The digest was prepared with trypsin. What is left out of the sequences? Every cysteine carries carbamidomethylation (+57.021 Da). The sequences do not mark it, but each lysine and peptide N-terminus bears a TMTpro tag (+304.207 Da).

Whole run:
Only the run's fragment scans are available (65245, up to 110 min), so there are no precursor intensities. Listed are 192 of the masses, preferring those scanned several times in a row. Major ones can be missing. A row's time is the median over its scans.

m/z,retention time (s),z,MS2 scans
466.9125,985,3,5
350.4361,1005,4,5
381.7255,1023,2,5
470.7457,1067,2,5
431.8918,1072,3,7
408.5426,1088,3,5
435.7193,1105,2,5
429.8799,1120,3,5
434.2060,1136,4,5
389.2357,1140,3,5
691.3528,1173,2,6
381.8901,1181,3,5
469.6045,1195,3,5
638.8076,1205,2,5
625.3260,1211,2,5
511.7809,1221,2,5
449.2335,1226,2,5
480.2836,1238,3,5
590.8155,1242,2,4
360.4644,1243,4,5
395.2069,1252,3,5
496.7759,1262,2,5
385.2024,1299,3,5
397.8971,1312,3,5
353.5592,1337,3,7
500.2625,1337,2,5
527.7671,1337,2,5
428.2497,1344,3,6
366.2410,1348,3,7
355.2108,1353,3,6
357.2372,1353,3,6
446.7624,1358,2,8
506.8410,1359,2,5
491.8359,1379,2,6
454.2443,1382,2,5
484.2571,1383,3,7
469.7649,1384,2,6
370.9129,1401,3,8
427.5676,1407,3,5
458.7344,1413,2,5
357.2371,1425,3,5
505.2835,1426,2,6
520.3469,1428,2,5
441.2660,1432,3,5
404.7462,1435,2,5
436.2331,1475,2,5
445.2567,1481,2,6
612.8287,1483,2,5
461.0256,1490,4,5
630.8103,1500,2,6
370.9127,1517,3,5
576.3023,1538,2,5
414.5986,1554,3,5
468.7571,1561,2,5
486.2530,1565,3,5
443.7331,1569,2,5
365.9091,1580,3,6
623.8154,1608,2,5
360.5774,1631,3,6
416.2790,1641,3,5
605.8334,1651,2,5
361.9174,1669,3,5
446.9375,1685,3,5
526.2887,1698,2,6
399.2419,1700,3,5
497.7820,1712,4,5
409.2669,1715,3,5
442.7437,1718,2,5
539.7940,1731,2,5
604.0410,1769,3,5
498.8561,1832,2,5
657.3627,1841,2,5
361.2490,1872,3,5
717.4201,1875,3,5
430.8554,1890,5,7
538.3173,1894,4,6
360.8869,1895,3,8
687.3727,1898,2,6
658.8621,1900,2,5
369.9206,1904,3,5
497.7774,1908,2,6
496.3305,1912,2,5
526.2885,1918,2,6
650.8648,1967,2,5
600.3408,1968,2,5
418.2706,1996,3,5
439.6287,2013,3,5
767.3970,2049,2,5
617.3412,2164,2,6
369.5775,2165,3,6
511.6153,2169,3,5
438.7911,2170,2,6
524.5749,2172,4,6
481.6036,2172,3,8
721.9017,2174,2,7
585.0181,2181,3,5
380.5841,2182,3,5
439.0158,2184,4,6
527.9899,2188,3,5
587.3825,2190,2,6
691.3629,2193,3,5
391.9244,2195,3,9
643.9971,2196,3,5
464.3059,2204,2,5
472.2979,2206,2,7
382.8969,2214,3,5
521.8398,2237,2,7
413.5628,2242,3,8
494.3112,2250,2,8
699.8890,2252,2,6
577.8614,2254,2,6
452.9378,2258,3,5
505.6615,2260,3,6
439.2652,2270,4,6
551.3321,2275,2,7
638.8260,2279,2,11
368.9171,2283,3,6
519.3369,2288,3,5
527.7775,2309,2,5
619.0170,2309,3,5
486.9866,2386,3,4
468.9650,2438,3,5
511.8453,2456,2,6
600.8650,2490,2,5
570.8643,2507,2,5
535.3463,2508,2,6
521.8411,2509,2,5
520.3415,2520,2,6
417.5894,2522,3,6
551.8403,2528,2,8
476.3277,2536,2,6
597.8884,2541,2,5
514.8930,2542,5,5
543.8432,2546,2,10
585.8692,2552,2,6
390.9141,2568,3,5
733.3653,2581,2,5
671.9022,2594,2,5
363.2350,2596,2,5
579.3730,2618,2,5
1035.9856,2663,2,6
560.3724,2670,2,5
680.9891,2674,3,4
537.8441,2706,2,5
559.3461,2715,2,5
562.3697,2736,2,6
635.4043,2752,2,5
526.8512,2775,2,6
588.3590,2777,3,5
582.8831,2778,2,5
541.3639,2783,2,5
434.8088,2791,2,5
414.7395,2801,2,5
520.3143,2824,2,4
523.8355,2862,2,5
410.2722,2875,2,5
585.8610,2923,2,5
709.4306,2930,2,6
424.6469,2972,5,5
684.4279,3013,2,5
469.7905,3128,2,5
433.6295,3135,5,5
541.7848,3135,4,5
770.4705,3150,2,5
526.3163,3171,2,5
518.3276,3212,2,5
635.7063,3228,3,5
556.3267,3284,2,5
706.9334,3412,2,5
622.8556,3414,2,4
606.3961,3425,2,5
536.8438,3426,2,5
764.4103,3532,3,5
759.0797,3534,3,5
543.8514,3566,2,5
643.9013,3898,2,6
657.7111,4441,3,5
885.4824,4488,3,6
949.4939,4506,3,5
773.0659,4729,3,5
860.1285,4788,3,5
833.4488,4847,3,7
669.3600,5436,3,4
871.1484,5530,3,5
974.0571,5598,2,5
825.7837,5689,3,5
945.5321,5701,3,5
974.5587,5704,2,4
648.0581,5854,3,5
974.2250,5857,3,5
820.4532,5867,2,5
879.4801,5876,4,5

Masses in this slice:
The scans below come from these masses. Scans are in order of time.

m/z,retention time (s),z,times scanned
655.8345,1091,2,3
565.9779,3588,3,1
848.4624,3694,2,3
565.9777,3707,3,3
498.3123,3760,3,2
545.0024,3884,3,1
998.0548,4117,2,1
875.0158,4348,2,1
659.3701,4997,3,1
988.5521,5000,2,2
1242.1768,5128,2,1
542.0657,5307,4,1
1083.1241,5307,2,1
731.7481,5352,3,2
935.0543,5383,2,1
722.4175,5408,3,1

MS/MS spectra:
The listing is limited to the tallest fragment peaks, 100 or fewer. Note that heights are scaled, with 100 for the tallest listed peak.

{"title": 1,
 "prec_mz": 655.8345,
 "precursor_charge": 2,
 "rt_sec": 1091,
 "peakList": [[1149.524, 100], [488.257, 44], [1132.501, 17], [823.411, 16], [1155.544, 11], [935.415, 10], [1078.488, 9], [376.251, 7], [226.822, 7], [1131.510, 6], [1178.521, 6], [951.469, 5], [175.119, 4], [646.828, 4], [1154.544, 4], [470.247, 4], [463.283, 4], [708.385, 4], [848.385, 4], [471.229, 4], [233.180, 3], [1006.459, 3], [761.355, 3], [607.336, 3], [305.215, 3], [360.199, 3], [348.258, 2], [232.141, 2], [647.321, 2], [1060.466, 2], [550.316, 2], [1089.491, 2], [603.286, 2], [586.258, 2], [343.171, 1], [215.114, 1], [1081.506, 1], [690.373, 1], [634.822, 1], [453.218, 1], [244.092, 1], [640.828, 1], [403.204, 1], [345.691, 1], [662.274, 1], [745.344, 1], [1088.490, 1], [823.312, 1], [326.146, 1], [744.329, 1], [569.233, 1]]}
Call: ASSGTDQQGR
Probability correct: 99%
Matched peaks: y1 = 175.119; y2 = 232.141; y3 = 360.199; y4 = 488.257; y5 = 603.286; y7 = 761.355; y8 = 848.385; y9 = 935.415; b1 = 376.251; b2 = 463.283; b3 = 550.316; b4 = 607.336; b5 = 708.385; b6 = 823.411; b7 = 951.469; y2-NH3 = 215.114; y3-NH3 = 343.171; y4-H2O = 470.247; y4-NH3 = 471.229; y5-NH3 = 586.258; y7-NH3 = 744.329; b5-H2O = 690.373; a1 = 348.258; p-H2O++ = 646.828; p-NH3++ = 647.321; int DQ = 244.092; tag ion = 305.215

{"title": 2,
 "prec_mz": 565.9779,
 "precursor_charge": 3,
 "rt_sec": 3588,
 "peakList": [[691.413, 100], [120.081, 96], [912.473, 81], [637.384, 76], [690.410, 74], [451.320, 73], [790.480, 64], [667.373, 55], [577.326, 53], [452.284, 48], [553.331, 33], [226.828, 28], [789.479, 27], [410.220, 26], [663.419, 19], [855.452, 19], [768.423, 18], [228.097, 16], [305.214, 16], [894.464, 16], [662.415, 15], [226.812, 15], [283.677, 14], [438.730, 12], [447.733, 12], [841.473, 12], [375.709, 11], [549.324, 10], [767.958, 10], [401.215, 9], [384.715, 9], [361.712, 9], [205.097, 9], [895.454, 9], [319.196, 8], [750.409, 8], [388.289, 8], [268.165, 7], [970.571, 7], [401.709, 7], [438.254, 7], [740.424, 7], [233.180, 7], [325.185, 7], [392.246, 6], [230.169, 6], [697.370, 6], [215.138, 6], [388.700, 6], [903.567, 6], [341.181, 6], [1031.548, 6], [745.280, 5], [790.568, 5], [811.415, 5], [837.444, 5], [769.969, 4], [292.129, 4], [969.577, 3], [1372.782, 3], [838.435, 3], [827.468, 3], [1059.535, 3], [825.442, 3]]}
Call: FTNTSGFAN[+0.9840]K
Probability correct: 99%
Matched peaks: y1 = 451.320; y2++ = 283.677; y3 = 637.384; y3++ = 319.196; y5 = 841.473; b1 = 452.284; b2 = 553.331; b3 = 667.373; b4 = 768.423; b5 = 855.452; b6 = 912.473; b7 = 1059.535; y2-NH3 = 549.324; b4-H2O = 750.409; b5-H2O = 837.444; b6-H2O = 894.464; b6-NH3 = 895.454; a4 = 740.424; a7 = 1031.548; int GF = 205.097; int SGF = 292.129; immonium F = 120.081; tag ion = 305.214

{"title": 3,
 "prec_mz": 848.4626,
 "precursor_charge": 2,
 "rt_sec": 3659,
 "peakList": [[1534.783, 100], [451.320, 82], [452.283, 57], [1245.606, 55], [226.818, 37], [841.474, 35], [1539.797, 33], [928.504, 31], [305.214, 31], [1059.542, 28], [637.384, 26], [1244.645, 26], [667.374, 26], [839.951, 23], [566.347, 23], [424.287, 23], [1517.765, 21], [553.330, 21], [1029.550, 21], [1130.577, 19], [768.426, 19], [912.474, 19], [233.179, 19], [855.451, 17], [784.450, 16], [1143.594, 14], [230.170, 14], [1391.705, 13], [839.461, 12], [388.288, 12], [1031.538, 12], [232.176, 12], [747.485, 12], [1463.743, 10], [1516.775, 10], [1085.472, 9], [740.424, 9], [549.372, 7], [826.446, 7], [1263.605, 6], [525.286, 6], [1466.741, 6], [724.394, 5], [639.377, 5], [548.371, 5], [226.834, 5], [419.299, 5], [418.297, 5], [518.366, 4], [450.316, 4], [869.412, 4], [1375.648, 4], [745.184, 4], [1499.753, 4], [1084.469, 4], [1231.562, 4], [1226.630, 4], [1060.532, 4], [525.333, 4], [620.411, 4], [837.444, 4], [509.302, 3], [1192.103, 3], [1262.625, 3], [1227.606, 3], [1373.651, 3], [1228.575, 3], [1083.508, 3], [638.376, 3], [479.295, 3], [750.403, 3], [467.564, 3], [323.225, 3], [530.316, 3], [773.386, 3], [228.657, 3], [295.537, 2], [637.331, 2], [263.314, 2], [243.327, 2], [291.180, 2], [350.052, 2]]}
Same neutral mass as scan 2, in a different charge state. Shared peaks include scan 2's b3, b4, b5, b6, b7, y1, y3 and y5.
Call: FTNTSGFAN[+0.9840]K
Probability correct: 99%
Matched peaks: y1 = 451.320; y2 = 566.347; y3 = 637.384; y4 = 784.450; y5 = 841.474; y6 = 928.504; y7 = 1029.550; y8 = 1143.594; y9 = 1244.645; b1 = 452.283; b2 = 553.330; b3 = 667.374; b4 = 768.426; b5 = 855.451; b6 = 912.474; b7 = 1059.542; b8 = 1130.577; b9 = 1245.606; y9-H2O = 1226.630; b4-H2O = 750.403; b5-H2O = 837.444; b9-H2O = 1227.606; b9-NH3 = 1228.575; a1 = 424.287; a2 = 525.333; a3 = 639.377; a4 = 740.424; p-H2O++ = 839.461; p-NH3++ = 839.951; tag ion = 305.214

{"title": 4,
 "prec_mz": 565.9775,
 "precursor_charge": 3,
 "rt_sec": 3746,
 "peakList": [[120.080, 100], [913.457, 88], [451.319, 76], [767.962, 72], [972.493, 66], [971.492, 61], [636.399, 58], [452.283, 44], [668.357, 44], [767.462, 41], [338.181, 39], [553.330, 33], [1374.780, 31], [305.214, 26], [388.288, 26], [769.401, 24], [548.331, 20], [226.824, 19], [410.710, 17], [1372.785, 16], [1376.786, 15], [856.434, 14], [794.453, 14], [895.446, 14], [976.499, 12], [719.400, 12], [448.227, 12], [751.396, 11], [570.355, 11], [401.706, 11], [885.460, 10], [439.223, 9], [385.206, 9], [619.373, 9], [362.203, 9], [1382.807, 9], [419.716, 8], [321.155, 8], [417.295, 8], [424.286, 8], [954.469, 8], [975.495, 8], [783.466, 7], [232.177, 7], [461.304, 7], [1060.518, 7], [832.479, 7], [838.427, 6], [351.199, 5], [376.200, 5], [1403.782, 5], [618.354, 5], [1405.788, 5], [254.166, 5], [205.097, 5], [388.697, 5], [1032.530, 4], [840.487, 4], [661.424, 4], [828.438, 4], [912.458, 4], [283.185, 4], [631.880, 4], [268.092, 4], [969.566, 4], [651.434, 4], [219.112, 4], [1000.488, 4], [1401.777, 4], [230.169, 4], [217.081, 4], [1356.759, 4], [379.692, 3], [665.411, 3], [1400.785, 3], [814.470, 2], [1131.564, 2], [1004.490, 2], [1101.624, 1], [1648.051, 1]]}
Same neutral mass as scan 3, at another charge. A modification may sit on another residue here, which would move the fragments between the two sites. The peaks in common include scan 3's b1, b2 and y1.
Call: FTN[+0.9840]TSGFANK
Probability correct: 99%
Matched peaks: y1 = 451.319; y2++ = 283.185; y3 = 636.399; y4 = 783.466; y5 = 840.487; b1 = 452.283; b2 = 553.330; b3 = 668.357; b4 = 769.401; b5 = 856.434; b6 = 913.457; b7 = 1060.518; b8 = 1131.564; y2-NH3 = 548.331; y3-NH3 = 619.373; b4-H2O = 751.396; b5-H2O = 838.427; b6-H2O = 895.446; a1 = 424.286; a5 = 828.438; a6 = 885.460; a7 = 1032.530; int GF = 205.097; int TN[+0.9840] = 217.081; int FA = 219.112; immonium F = 120.080; tag ion = 305.214

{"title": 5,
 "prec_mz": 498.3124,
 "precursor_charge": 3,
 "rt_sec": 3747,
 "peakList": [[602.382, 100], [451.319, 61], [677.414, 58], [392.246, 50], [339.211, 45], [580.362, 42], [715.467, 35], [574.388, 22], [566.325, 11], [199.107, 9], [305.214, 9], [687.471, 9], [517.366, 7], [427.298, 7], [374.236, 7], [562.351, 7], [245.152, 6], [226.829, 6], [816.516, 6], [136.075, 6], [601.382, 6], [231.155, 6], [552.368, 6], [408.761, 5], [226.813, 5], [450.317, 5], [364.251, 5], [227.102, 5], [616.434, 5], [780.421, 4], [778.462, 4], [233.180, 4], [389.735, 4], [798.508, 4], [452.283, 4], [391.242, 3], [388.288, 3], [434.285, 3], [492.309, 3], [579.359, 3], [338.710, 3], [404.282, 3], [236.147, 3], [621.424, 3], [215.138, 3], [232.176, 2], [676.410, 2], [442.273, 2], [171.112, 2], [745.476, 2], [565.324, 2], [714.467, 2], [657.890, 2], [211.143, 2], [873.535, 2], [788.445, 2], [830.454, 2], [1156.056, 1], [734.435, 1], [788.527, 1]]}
Call: SPLLTPEK
Probability correct: 99%
Matched peaks: y1 = 451.319; y2 = 580.362; y3 = 677.414; y3++ = 339.211; y4 = 778.462; y4++ = 389.735; b1 = 392.246; b3 = 602.382; b4 = 715.467; b5 = 816.516; y2-H2O = 562.351; y5-H2O = 873.535; b5-H2O = 798.508; a1 = 364.251; a3 = 574.388; a4 = 687.471; p-H2O+++ = 492.309; int TP-CO = 171.112; int TP = 199.107; int PL = 211.143; int LT = 215.138; int PE = 227.102; tag ion = 305.214

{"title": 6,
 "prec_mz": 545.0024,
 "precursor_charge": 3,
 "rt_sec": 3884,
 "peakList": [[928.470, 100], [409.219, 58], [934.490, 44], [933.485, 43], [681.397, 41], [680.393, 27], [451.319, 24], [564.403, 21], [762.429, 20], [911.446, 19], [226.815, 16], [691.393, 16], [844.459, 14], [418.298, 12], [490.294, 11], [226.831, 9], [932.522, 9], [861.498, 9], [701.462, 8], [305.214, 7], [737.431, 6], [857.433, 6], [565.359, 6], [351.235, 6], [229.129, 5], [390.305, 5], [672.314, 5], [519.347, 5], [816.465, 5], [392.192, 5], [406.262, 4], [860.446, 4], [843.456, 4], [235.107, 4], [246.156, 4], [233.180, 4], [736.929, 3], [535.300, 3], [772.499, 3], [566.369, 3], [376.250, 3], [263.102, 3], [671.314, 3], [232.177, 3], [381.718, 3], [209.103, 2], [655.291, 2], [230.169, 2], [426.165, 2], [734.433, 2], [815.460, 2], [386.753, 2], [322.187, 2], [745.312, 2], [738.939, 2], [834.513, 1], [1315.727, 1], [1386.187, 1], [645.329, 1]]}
Call: TIGDAVAHLK
Probability correct: 99%
Matched peaks: y1 = 451.319; y2 = 564.403; y3 = 701.462; y3++ = 351.235; y4 = 772.499; y4++ = 386.753; b1 = 406.262; b2 = 519.347; b4 = 691.393; b5 = 762.429; b6 = 861.498; b8++ = 535.300; a5 = 734.433; int AHL = 322.187; tag ion = 305.214

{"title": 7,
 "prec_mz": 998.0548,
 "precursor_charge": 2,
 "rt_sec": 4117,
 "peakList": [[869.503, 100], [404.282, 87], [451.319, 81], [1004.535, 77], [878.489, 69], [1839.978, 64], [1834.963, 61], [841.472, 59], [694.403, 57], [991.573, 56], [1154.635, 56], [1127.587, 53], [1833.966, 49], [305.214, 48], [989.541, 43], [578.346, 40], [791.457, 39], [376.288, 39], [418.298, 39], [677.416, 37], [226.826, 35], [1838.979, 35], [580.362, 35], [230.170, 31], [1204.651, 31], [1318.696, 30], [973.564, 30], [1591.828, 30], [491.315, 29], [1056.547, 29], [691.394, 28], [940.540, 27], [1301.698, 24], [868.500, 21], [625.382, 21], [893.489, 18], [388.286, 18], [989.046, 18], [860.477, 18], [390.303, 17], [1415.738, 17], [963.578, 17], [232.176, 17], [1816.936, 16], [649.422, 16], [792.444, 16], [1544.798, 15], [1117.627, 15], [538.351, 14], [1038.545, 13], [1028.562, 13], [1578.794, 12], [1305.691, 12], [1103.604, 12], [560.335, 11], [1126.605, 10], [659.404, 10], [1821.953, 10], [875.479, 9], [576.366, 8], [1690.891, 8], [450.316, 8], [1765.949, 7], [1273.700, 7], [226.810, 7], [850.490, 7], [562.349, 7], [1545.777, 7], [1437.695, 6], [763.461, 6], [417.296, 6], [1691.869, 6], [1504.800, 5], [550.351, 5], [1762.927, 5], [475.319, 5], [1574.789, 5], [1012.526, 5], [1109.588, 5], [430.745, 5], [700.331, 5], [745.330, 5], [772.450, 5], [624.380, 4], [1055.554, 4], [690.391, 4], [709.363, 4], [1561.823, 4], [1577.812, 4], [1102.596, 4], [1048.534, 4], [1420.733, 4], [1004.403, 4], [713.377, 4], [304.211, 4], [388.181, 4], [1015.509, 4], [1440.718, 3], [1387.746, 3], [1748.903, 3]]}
Call: VSSVNSIYFNEK
Probability correct: 99%
Matched peaks: y1 = 451.319; y2 = 580.362; y3 = 694.403; y4 = 841.472; y5 = 1004.535; y6 = 1117.627; y7 = 1204.651; y8 = 1318.696; y10 = 1504.800; y11 = 1591.828; b1 = 404.282; b2 = 491.315; b3 = 578.346; b4 = 677.416; b5 = 791.457; b6 = 878.489; b7 = 991.573; b8 = 1154.635; b9 = 1301.698; b10 = 1415.738; b11 = 1544.798; y2-H2O = 562.349; y11-NH3 = 1574.789; b3-H2O = 560.335; b4-H2O = 659.404; b6-H2O = 860.477; b7-H2O = 973.564; a1 = 376.288; a3 = 550.351; a4 = 649.422; a5 = 763.461; a6 = 850.490; a7 = 963.578; a10 = 1387.746; p-H2O++ = 989.046; p-NH3++ = 989.541; int SSVN = 388.181; tag ion = 305.214

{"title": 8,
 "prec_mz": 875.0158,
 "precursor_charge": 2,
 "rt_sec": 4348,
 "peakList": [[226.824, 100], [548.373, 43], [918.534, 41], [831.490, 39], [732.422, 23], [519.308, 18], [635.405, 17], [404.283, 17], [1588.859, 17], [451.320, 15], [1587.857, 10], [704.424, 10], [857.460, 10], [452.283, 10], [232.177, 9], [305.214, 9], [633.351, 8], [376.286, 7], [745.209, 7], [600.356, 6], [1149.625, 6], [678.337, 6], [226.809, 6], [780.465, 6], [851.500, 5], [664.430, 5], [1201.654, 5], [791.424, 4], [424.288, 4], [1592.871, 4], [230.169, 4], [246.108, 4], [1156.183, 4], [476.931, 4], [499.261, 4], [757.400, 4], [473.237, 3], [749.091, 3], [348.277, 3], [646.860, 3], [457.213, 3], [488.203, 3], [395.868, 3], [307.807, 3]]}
Call: VN[+0.9840]GGVVPWSPK
Probability correct: 99%
Matched peaks: y1 = 451.320; y2 = 548.373; y3 = 635.405; y5 = 918.534; b1 = 404.283; b2 = 519.308; b4 = 633.351; b5 = 732.422; b6 = 831.490; b9 = 1201.654; a1 = 376.286; a5 = 704.424; tag ion = 305.214

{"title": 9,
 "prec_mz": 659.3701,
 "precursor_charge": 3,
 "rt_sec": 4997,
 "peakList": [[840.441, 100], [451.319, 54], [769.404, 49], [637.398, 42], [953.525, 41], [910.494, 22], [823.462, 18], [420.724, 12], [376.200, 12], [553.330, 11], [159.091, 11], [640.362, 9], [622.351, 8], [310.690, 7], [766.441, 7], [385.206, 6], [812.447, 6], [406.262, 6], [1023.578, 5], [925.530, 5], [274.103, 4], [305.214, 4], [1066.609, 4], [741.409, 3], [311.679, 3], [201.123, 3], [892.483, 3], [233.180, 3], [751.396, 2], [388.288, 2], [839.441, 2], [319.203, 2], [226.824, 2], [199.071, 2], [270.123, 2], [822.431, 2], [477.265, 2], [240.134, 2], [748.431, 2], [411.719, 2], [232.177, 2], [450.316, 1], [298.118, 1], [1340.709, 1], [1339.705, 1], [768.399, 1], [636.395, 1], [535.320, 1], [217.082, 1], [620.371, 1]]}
Call: TFSEAIISGEWK
Probability correct: 99%
Matched peaks: y1 = 451.319; y2 = 637.398; y2++ = 319.203; y3 = 766.441; y4 = 823.462; y5 = 910.494; y6 = 1023.578; b1 = 406.262; b2 = 553.330; b3 = 640.362; b4 = 769.404; b5 = 840.441; b6 = 953.525; b7 = 1066.609; b10 = 1339.705; y2-NH3 = 620.371; y2-NH3++ = 310.690; y3-H2O = 748.431; y5-H2O = 892.483; b2-H2O = 535.320; b3-H2O = 622.351; b4-H2O = 751.396; b5-H2O = 822.431; a4 = 741.409; a5 = 812.447; a6 = 925.530; int SE-H2O = 199.071; int IS = 201.123; int SE = 217.082; int SGE = 274.103; immonium W = 159.091; tag ion = 305.214; b10 iso1 = 1340.709

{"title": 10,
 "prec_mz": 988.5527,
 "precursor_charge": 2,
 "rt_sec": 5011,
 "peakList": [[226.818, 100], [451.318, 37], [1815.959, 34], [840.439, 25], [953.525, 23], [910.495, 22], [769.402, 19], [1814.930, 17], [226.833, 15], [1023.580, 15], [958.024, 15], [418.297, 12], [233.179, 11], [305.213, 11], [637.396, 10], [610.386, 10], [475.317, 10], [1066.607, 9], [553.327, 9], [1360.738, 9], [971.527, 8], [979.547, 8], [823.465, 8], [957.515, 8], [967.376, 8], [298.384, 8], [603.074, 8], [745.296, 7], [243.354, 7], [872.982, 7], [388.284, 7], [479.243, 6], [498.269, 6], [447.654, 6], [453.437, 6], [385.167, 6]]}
The same neutral mass as scan 9, at another charge and at about the same time. The peaks in common include scan 9's b5, b6, b7, y1, y2, y4, y5 and y6.
Call: TFSEAIISGEWK
Probability correct: 99%
Matched peaks: y1 = 451.318; y2 = 637.396; y4 = 823.465; y5 = 910.495; y6 = 1023.580; b2 = 553.327; b4 = 769.402; b5 = 840.439; b6 = 953.525; b7 = 1066.607; p-H2O++ = 979.547; tag ion = 305.213

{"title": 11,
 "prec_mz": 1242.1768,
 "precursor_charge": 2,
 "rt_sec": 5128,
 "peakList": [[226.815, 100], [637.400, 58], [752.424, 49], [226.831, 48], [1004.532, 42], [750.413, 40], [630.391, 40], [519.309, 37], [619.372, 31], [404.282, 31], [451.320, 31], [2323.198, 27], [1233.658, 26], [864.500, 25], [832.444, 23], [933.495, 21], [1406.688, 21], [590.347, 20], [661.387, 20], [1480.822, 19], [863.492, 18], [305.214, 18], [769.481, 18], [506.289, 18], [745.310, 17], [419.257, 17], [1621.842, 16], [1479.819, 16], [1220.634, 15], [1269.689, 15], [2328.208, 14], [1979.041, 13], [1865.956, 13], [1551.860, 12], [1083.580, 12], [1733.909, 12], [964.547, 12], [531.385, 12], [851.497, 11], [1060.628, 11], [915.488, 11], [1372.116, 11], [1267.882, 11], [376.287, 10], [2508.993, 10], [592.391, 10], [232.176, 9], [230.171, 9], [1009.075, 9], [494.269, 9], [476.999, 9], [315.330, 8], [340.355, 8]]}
Call: VDAAGNTAPLSVMTVDWK
Probability correct: 99%
Matched peaks: y1 = 451.320; y2 = 637.400; y3 = 752.424; y4 = 851.497; y6 = 1083.580; y8 = 1269.689; y10 = 1479.819; b1 = 404.282; b2 = 519.309; b3 = 590.347; b4 = 661.387; b6 = 832.444; b7 = 933.495; b8 = 1004.532; b7-H2O = 915.488; a1 = 376.287; p-NH3++ = 1233.658; tag ion = 305.214; y10 iso1 = 1480.822

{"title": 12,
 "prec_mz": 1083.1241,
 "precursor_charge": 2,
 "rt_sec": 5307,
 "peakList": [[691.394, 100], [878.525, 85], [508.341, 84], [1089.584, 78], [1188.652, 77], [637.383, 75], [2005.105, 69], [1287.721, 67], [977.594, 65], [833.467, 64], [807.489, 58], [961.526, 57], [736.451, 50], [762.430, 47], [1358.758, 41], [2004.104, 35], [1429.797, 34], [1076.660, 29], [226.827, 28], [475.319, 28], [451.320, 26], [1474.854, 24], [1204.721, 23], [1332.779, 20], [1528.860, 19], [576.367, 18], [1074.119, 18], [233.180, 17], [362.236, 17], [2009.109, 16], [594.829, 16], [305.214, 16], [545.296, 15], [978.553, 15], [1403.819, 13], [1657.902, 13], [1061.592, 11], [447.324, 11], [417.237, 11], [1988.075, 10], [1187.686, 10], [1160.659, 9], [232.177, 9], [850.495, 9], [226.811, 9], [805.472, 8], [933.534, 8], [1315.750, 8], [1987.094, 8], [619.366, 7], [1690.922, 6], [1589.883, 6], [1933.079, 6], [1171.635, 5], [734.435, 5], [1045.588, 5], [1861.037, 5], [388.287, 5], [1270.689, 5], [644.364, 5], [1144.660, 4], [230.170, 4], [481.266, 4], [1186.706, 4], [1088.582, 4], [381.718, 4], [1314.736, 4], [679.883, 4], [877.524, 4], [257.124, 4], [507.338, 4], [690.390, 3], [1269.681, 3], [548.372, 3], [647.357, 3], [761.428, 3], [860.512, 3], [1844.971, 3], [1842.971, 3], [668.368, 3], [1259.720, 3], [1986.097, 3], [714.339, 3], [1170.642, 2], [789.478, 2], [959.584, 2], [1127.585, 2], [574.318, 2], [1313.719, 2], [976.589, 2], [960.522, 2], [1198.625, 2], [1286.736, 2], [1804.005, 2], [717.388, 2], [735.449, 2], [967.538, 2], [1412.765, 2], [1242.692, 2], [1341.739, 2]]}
Call: GLTDAAQQVVAAVEGK
Probability correct: 99%
Matched peaks: y1 = 451.320; y2 = 508.341; y3 = 637.383; y4 = 736.451; y5 = 807.489; y6 = 878.525; y7 = 977.594; y8 = 1076.660; y9 = 1204.721; y10 = 1332.779; y11 = 1403.819; y12 = 1474.854; y13 = 1589.883; y14 = 1690.922; y15 = 1804.005; b1 = 362.236; b2 = 475.319; b3 = 576.367; b4 = 691.394; b5 = 762.430; b6 = 833.467; b7 = 961.526; b8 = 1089.584; b9 = 1188.652; b10 = 1287.721; b11 = 1358.758; b12 = 1429.797; b13 = 1528.860; b14 = 1657.902; y3-H2O = 619.366; y5-H2O = 789.478; y6-H2O = 860.512; y7-H2O = 959.584; y9-H2O = 1186.706; y9-NH3 = 1187.686; y10-NH3 = 1315.750; b9-H2O = 1170.642; b9-NH3 = 1171.635; b10-NH3 = 1270.689; b11-NH3 = 1341.739; b12-NH3 = 1412.765; a2 = 447.324; a3 = 548.372; a5 = 734.435; a6 = 805.472; a7 = 933.534; a8 = 1061.592; a9 = 1160.659; a10 = 1259.720; p-H2O++ = 1074.119; int QQ = 257.124; tag ion = 305.214

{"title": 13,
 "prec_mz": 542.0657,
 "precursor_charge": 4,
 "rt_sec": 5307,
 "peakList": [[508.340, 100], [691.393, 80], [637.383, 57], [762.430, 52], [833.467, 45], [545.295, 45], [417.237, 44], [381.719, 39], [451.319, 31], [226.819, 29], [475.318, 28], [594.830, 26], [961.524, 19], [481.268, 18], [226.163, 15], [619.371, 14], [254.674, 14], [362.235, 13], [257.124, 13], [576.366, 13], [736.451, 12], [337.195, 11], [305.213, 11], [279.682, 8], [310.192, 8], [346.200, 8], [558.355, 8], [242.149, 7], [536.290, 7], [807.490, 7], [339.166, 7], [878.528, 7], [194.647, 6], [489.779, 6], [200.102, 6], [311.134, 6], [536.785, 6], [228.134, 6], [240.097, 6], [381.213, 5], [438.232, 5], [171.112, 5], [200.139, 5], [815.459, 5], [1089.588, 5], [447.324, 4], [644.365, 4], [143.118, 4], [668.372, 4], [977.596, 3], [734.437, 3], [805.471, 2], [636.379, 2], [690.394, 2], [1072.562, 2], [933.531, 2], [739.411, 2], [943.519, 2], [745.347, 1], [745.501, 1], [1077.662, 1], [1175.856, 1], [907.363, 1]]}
The same neutral mass as scan 12, at another charge and at about the same time. Shared peaks include that scan's b8, y1, y2, y3, y4, y5, y6 and y7.
Call: GLTDAAQQVVAAVEGK
Probability correct: 99%
Matched peaks: y1 = 451.319; y1++ = 226.163; y2 = 508.340; y2++ = 254.674; y3 = 637.383; y4 = 736.451; y5 = 807.490; y6 = 878.528; y7 = 977.596; b1 = 362.235; b2 = 475.318; b3 = 576.366; b4 = 691.393; b5 = 762.430; b6 = 833.467; b7 = 961.524; b8 = 1089.588; y3-H2O = 619.371; y3-H2O++ = 310.192; b3-H2O = 558.355; b6-H2O = 815.459; b7-H2O = 943.519; b8-NH3 = 1072.562; a2 = 447.324; a5 = 734.437; a6 = 805.471; a7 = 933.531; int VA-CO = 143.118; int VA = 171.112; int AQ = 200.102; int QV-CO = 200.139; int QV = 228.134; int VAA = 242.149; int QQ = 257.124; tag ion = 305.213

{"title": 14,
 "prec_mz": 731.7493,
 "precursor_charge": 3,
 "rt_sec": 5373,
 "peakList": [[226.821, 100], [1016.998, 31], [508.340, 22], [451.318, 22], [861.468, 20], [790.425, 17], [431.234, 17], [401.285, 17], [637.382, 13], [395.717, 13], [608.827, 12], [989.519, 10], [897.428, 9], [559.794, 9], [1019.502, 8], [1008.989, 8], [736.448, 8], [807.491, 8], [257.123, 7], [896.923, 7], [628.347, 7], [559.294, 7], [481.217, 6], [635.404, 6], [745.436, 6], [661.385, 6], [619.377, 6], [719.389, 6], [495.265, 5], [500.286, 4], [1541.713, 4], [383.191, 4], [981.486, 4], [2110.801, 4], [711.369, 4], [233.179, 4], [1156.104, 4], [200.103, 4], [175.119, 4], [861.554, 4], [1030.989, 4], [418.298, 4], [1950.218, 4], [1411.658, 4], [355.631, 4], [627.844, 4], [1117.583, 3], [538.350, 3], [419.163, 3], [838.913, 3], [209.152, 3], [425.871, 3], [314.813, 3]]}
Against scan 13, this peptide measures about 27.99 Da heavier. Shared peaks include that scan's y1, y2, y3, y4 and y5. Moved by the same mass: scan 13's b4 to 719.389, b5 to 790.425, b6 to 861.468, b7 to 989.519, b8 to 1117.583.
Call: GLT[+27.9949]DAAQQVVAAVEGK
Probability correct: 85%
Matched peaks: y1 = 451.318; y2 = 508.340; y3 = 637.382; y4 = 736.448; y5 = 807.491; b4 = 719.389; b5 = 790.425; b6 = 861.468; b7 = 989.519; b8 = 1117.583; y3-H2O = 619.377

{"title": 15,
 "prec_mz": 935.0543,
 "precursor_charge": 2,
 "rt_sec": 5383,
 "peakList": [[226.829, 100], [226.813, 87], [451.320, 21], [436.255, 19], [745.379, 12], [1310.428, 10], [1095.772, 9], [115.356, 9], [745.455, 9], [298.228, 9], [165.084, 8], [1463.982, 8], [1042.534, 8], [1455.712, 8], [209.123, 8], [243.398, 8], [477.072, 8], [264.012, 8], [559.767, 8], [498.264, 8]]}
Call: no reliable match

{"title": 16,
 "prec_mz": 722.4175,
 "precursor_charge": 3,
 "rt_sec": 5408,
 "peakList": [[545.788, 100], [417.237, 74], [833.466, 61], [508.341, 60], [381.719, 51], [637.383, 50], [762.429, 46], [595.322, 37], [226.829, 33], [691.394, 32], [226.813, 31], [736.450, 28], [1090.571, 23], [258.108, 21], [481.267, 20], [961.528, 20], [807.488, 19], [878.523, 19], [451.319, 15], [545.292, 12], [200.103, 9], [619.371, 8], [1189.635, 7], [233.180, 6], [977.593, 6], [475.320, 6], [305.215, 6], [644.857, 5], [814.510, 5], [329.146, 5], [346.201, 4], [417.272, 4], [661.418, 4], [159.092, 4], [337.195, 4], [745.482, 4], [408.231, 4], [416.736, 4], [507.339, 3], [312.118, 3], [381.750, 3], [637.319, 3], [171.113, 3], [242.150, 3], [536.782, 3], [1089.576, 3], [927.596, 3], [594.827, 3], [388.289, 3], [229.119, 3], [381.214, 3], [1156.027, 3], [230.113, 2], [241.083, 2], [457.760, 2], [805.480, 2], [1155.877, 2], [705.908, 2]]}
Same neutral mass as scan 12, in a different charge state, but 2 min later. Shared peaks include that scan's b8, y1, y2, y3, y4, y5, y6 and y7.
Call: GLTDAAQQVVAAVEGK
Probability correct: 99%
Matched peaks: y1 = 451.319; y2 = 508.341; y3 = 637.383; y4 = 736.450; y5 = 807.488; y6 = 878.523; y7 = 977.593; b2 = 475.320; b4 = 691.394; b5 = 762.429; b6 = 833.466; b7 = 961.528; b8 = 1089.576; y3-H2O = 619.371; int VA = 171.113; int AQ = 200.103; int VE = 229.119; int VAA = 242.150; int DAA = 258.108; tag ion = 305.215

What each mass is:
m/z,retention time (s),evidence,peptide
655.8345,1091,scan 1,ASSGTDQQGR
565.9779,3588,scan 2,FTNTSGFAN[+0.9840]K
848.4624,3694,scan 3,FTNTSGFAN[+0.9840]K
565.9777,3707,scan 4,FTN[+0.9840]TSGFANK
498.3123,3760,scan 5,SPLLTPEK
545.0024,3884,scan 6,TIGDAVAHLK
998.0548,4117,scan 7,VSSVNSIYFNEK
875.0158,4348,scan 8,VN[+0.9840]GGVVPWSPK
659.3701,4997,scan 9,TFSEAIISGEWK
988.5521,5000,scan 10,TFSEAIISGEWK
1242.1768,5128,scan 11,VDAAGNTAPLSVMTVDWK
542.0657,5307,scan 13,GLTDAAQQVVAAVEGK
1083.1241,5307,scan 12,GLTDAAQQVVAAVEGK
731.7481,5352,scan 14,GLT[+27.9949]DAAQQVVAAVEGK
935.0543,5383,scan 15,unknown
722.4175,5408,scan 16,GLTDAAQQVVAAVEGK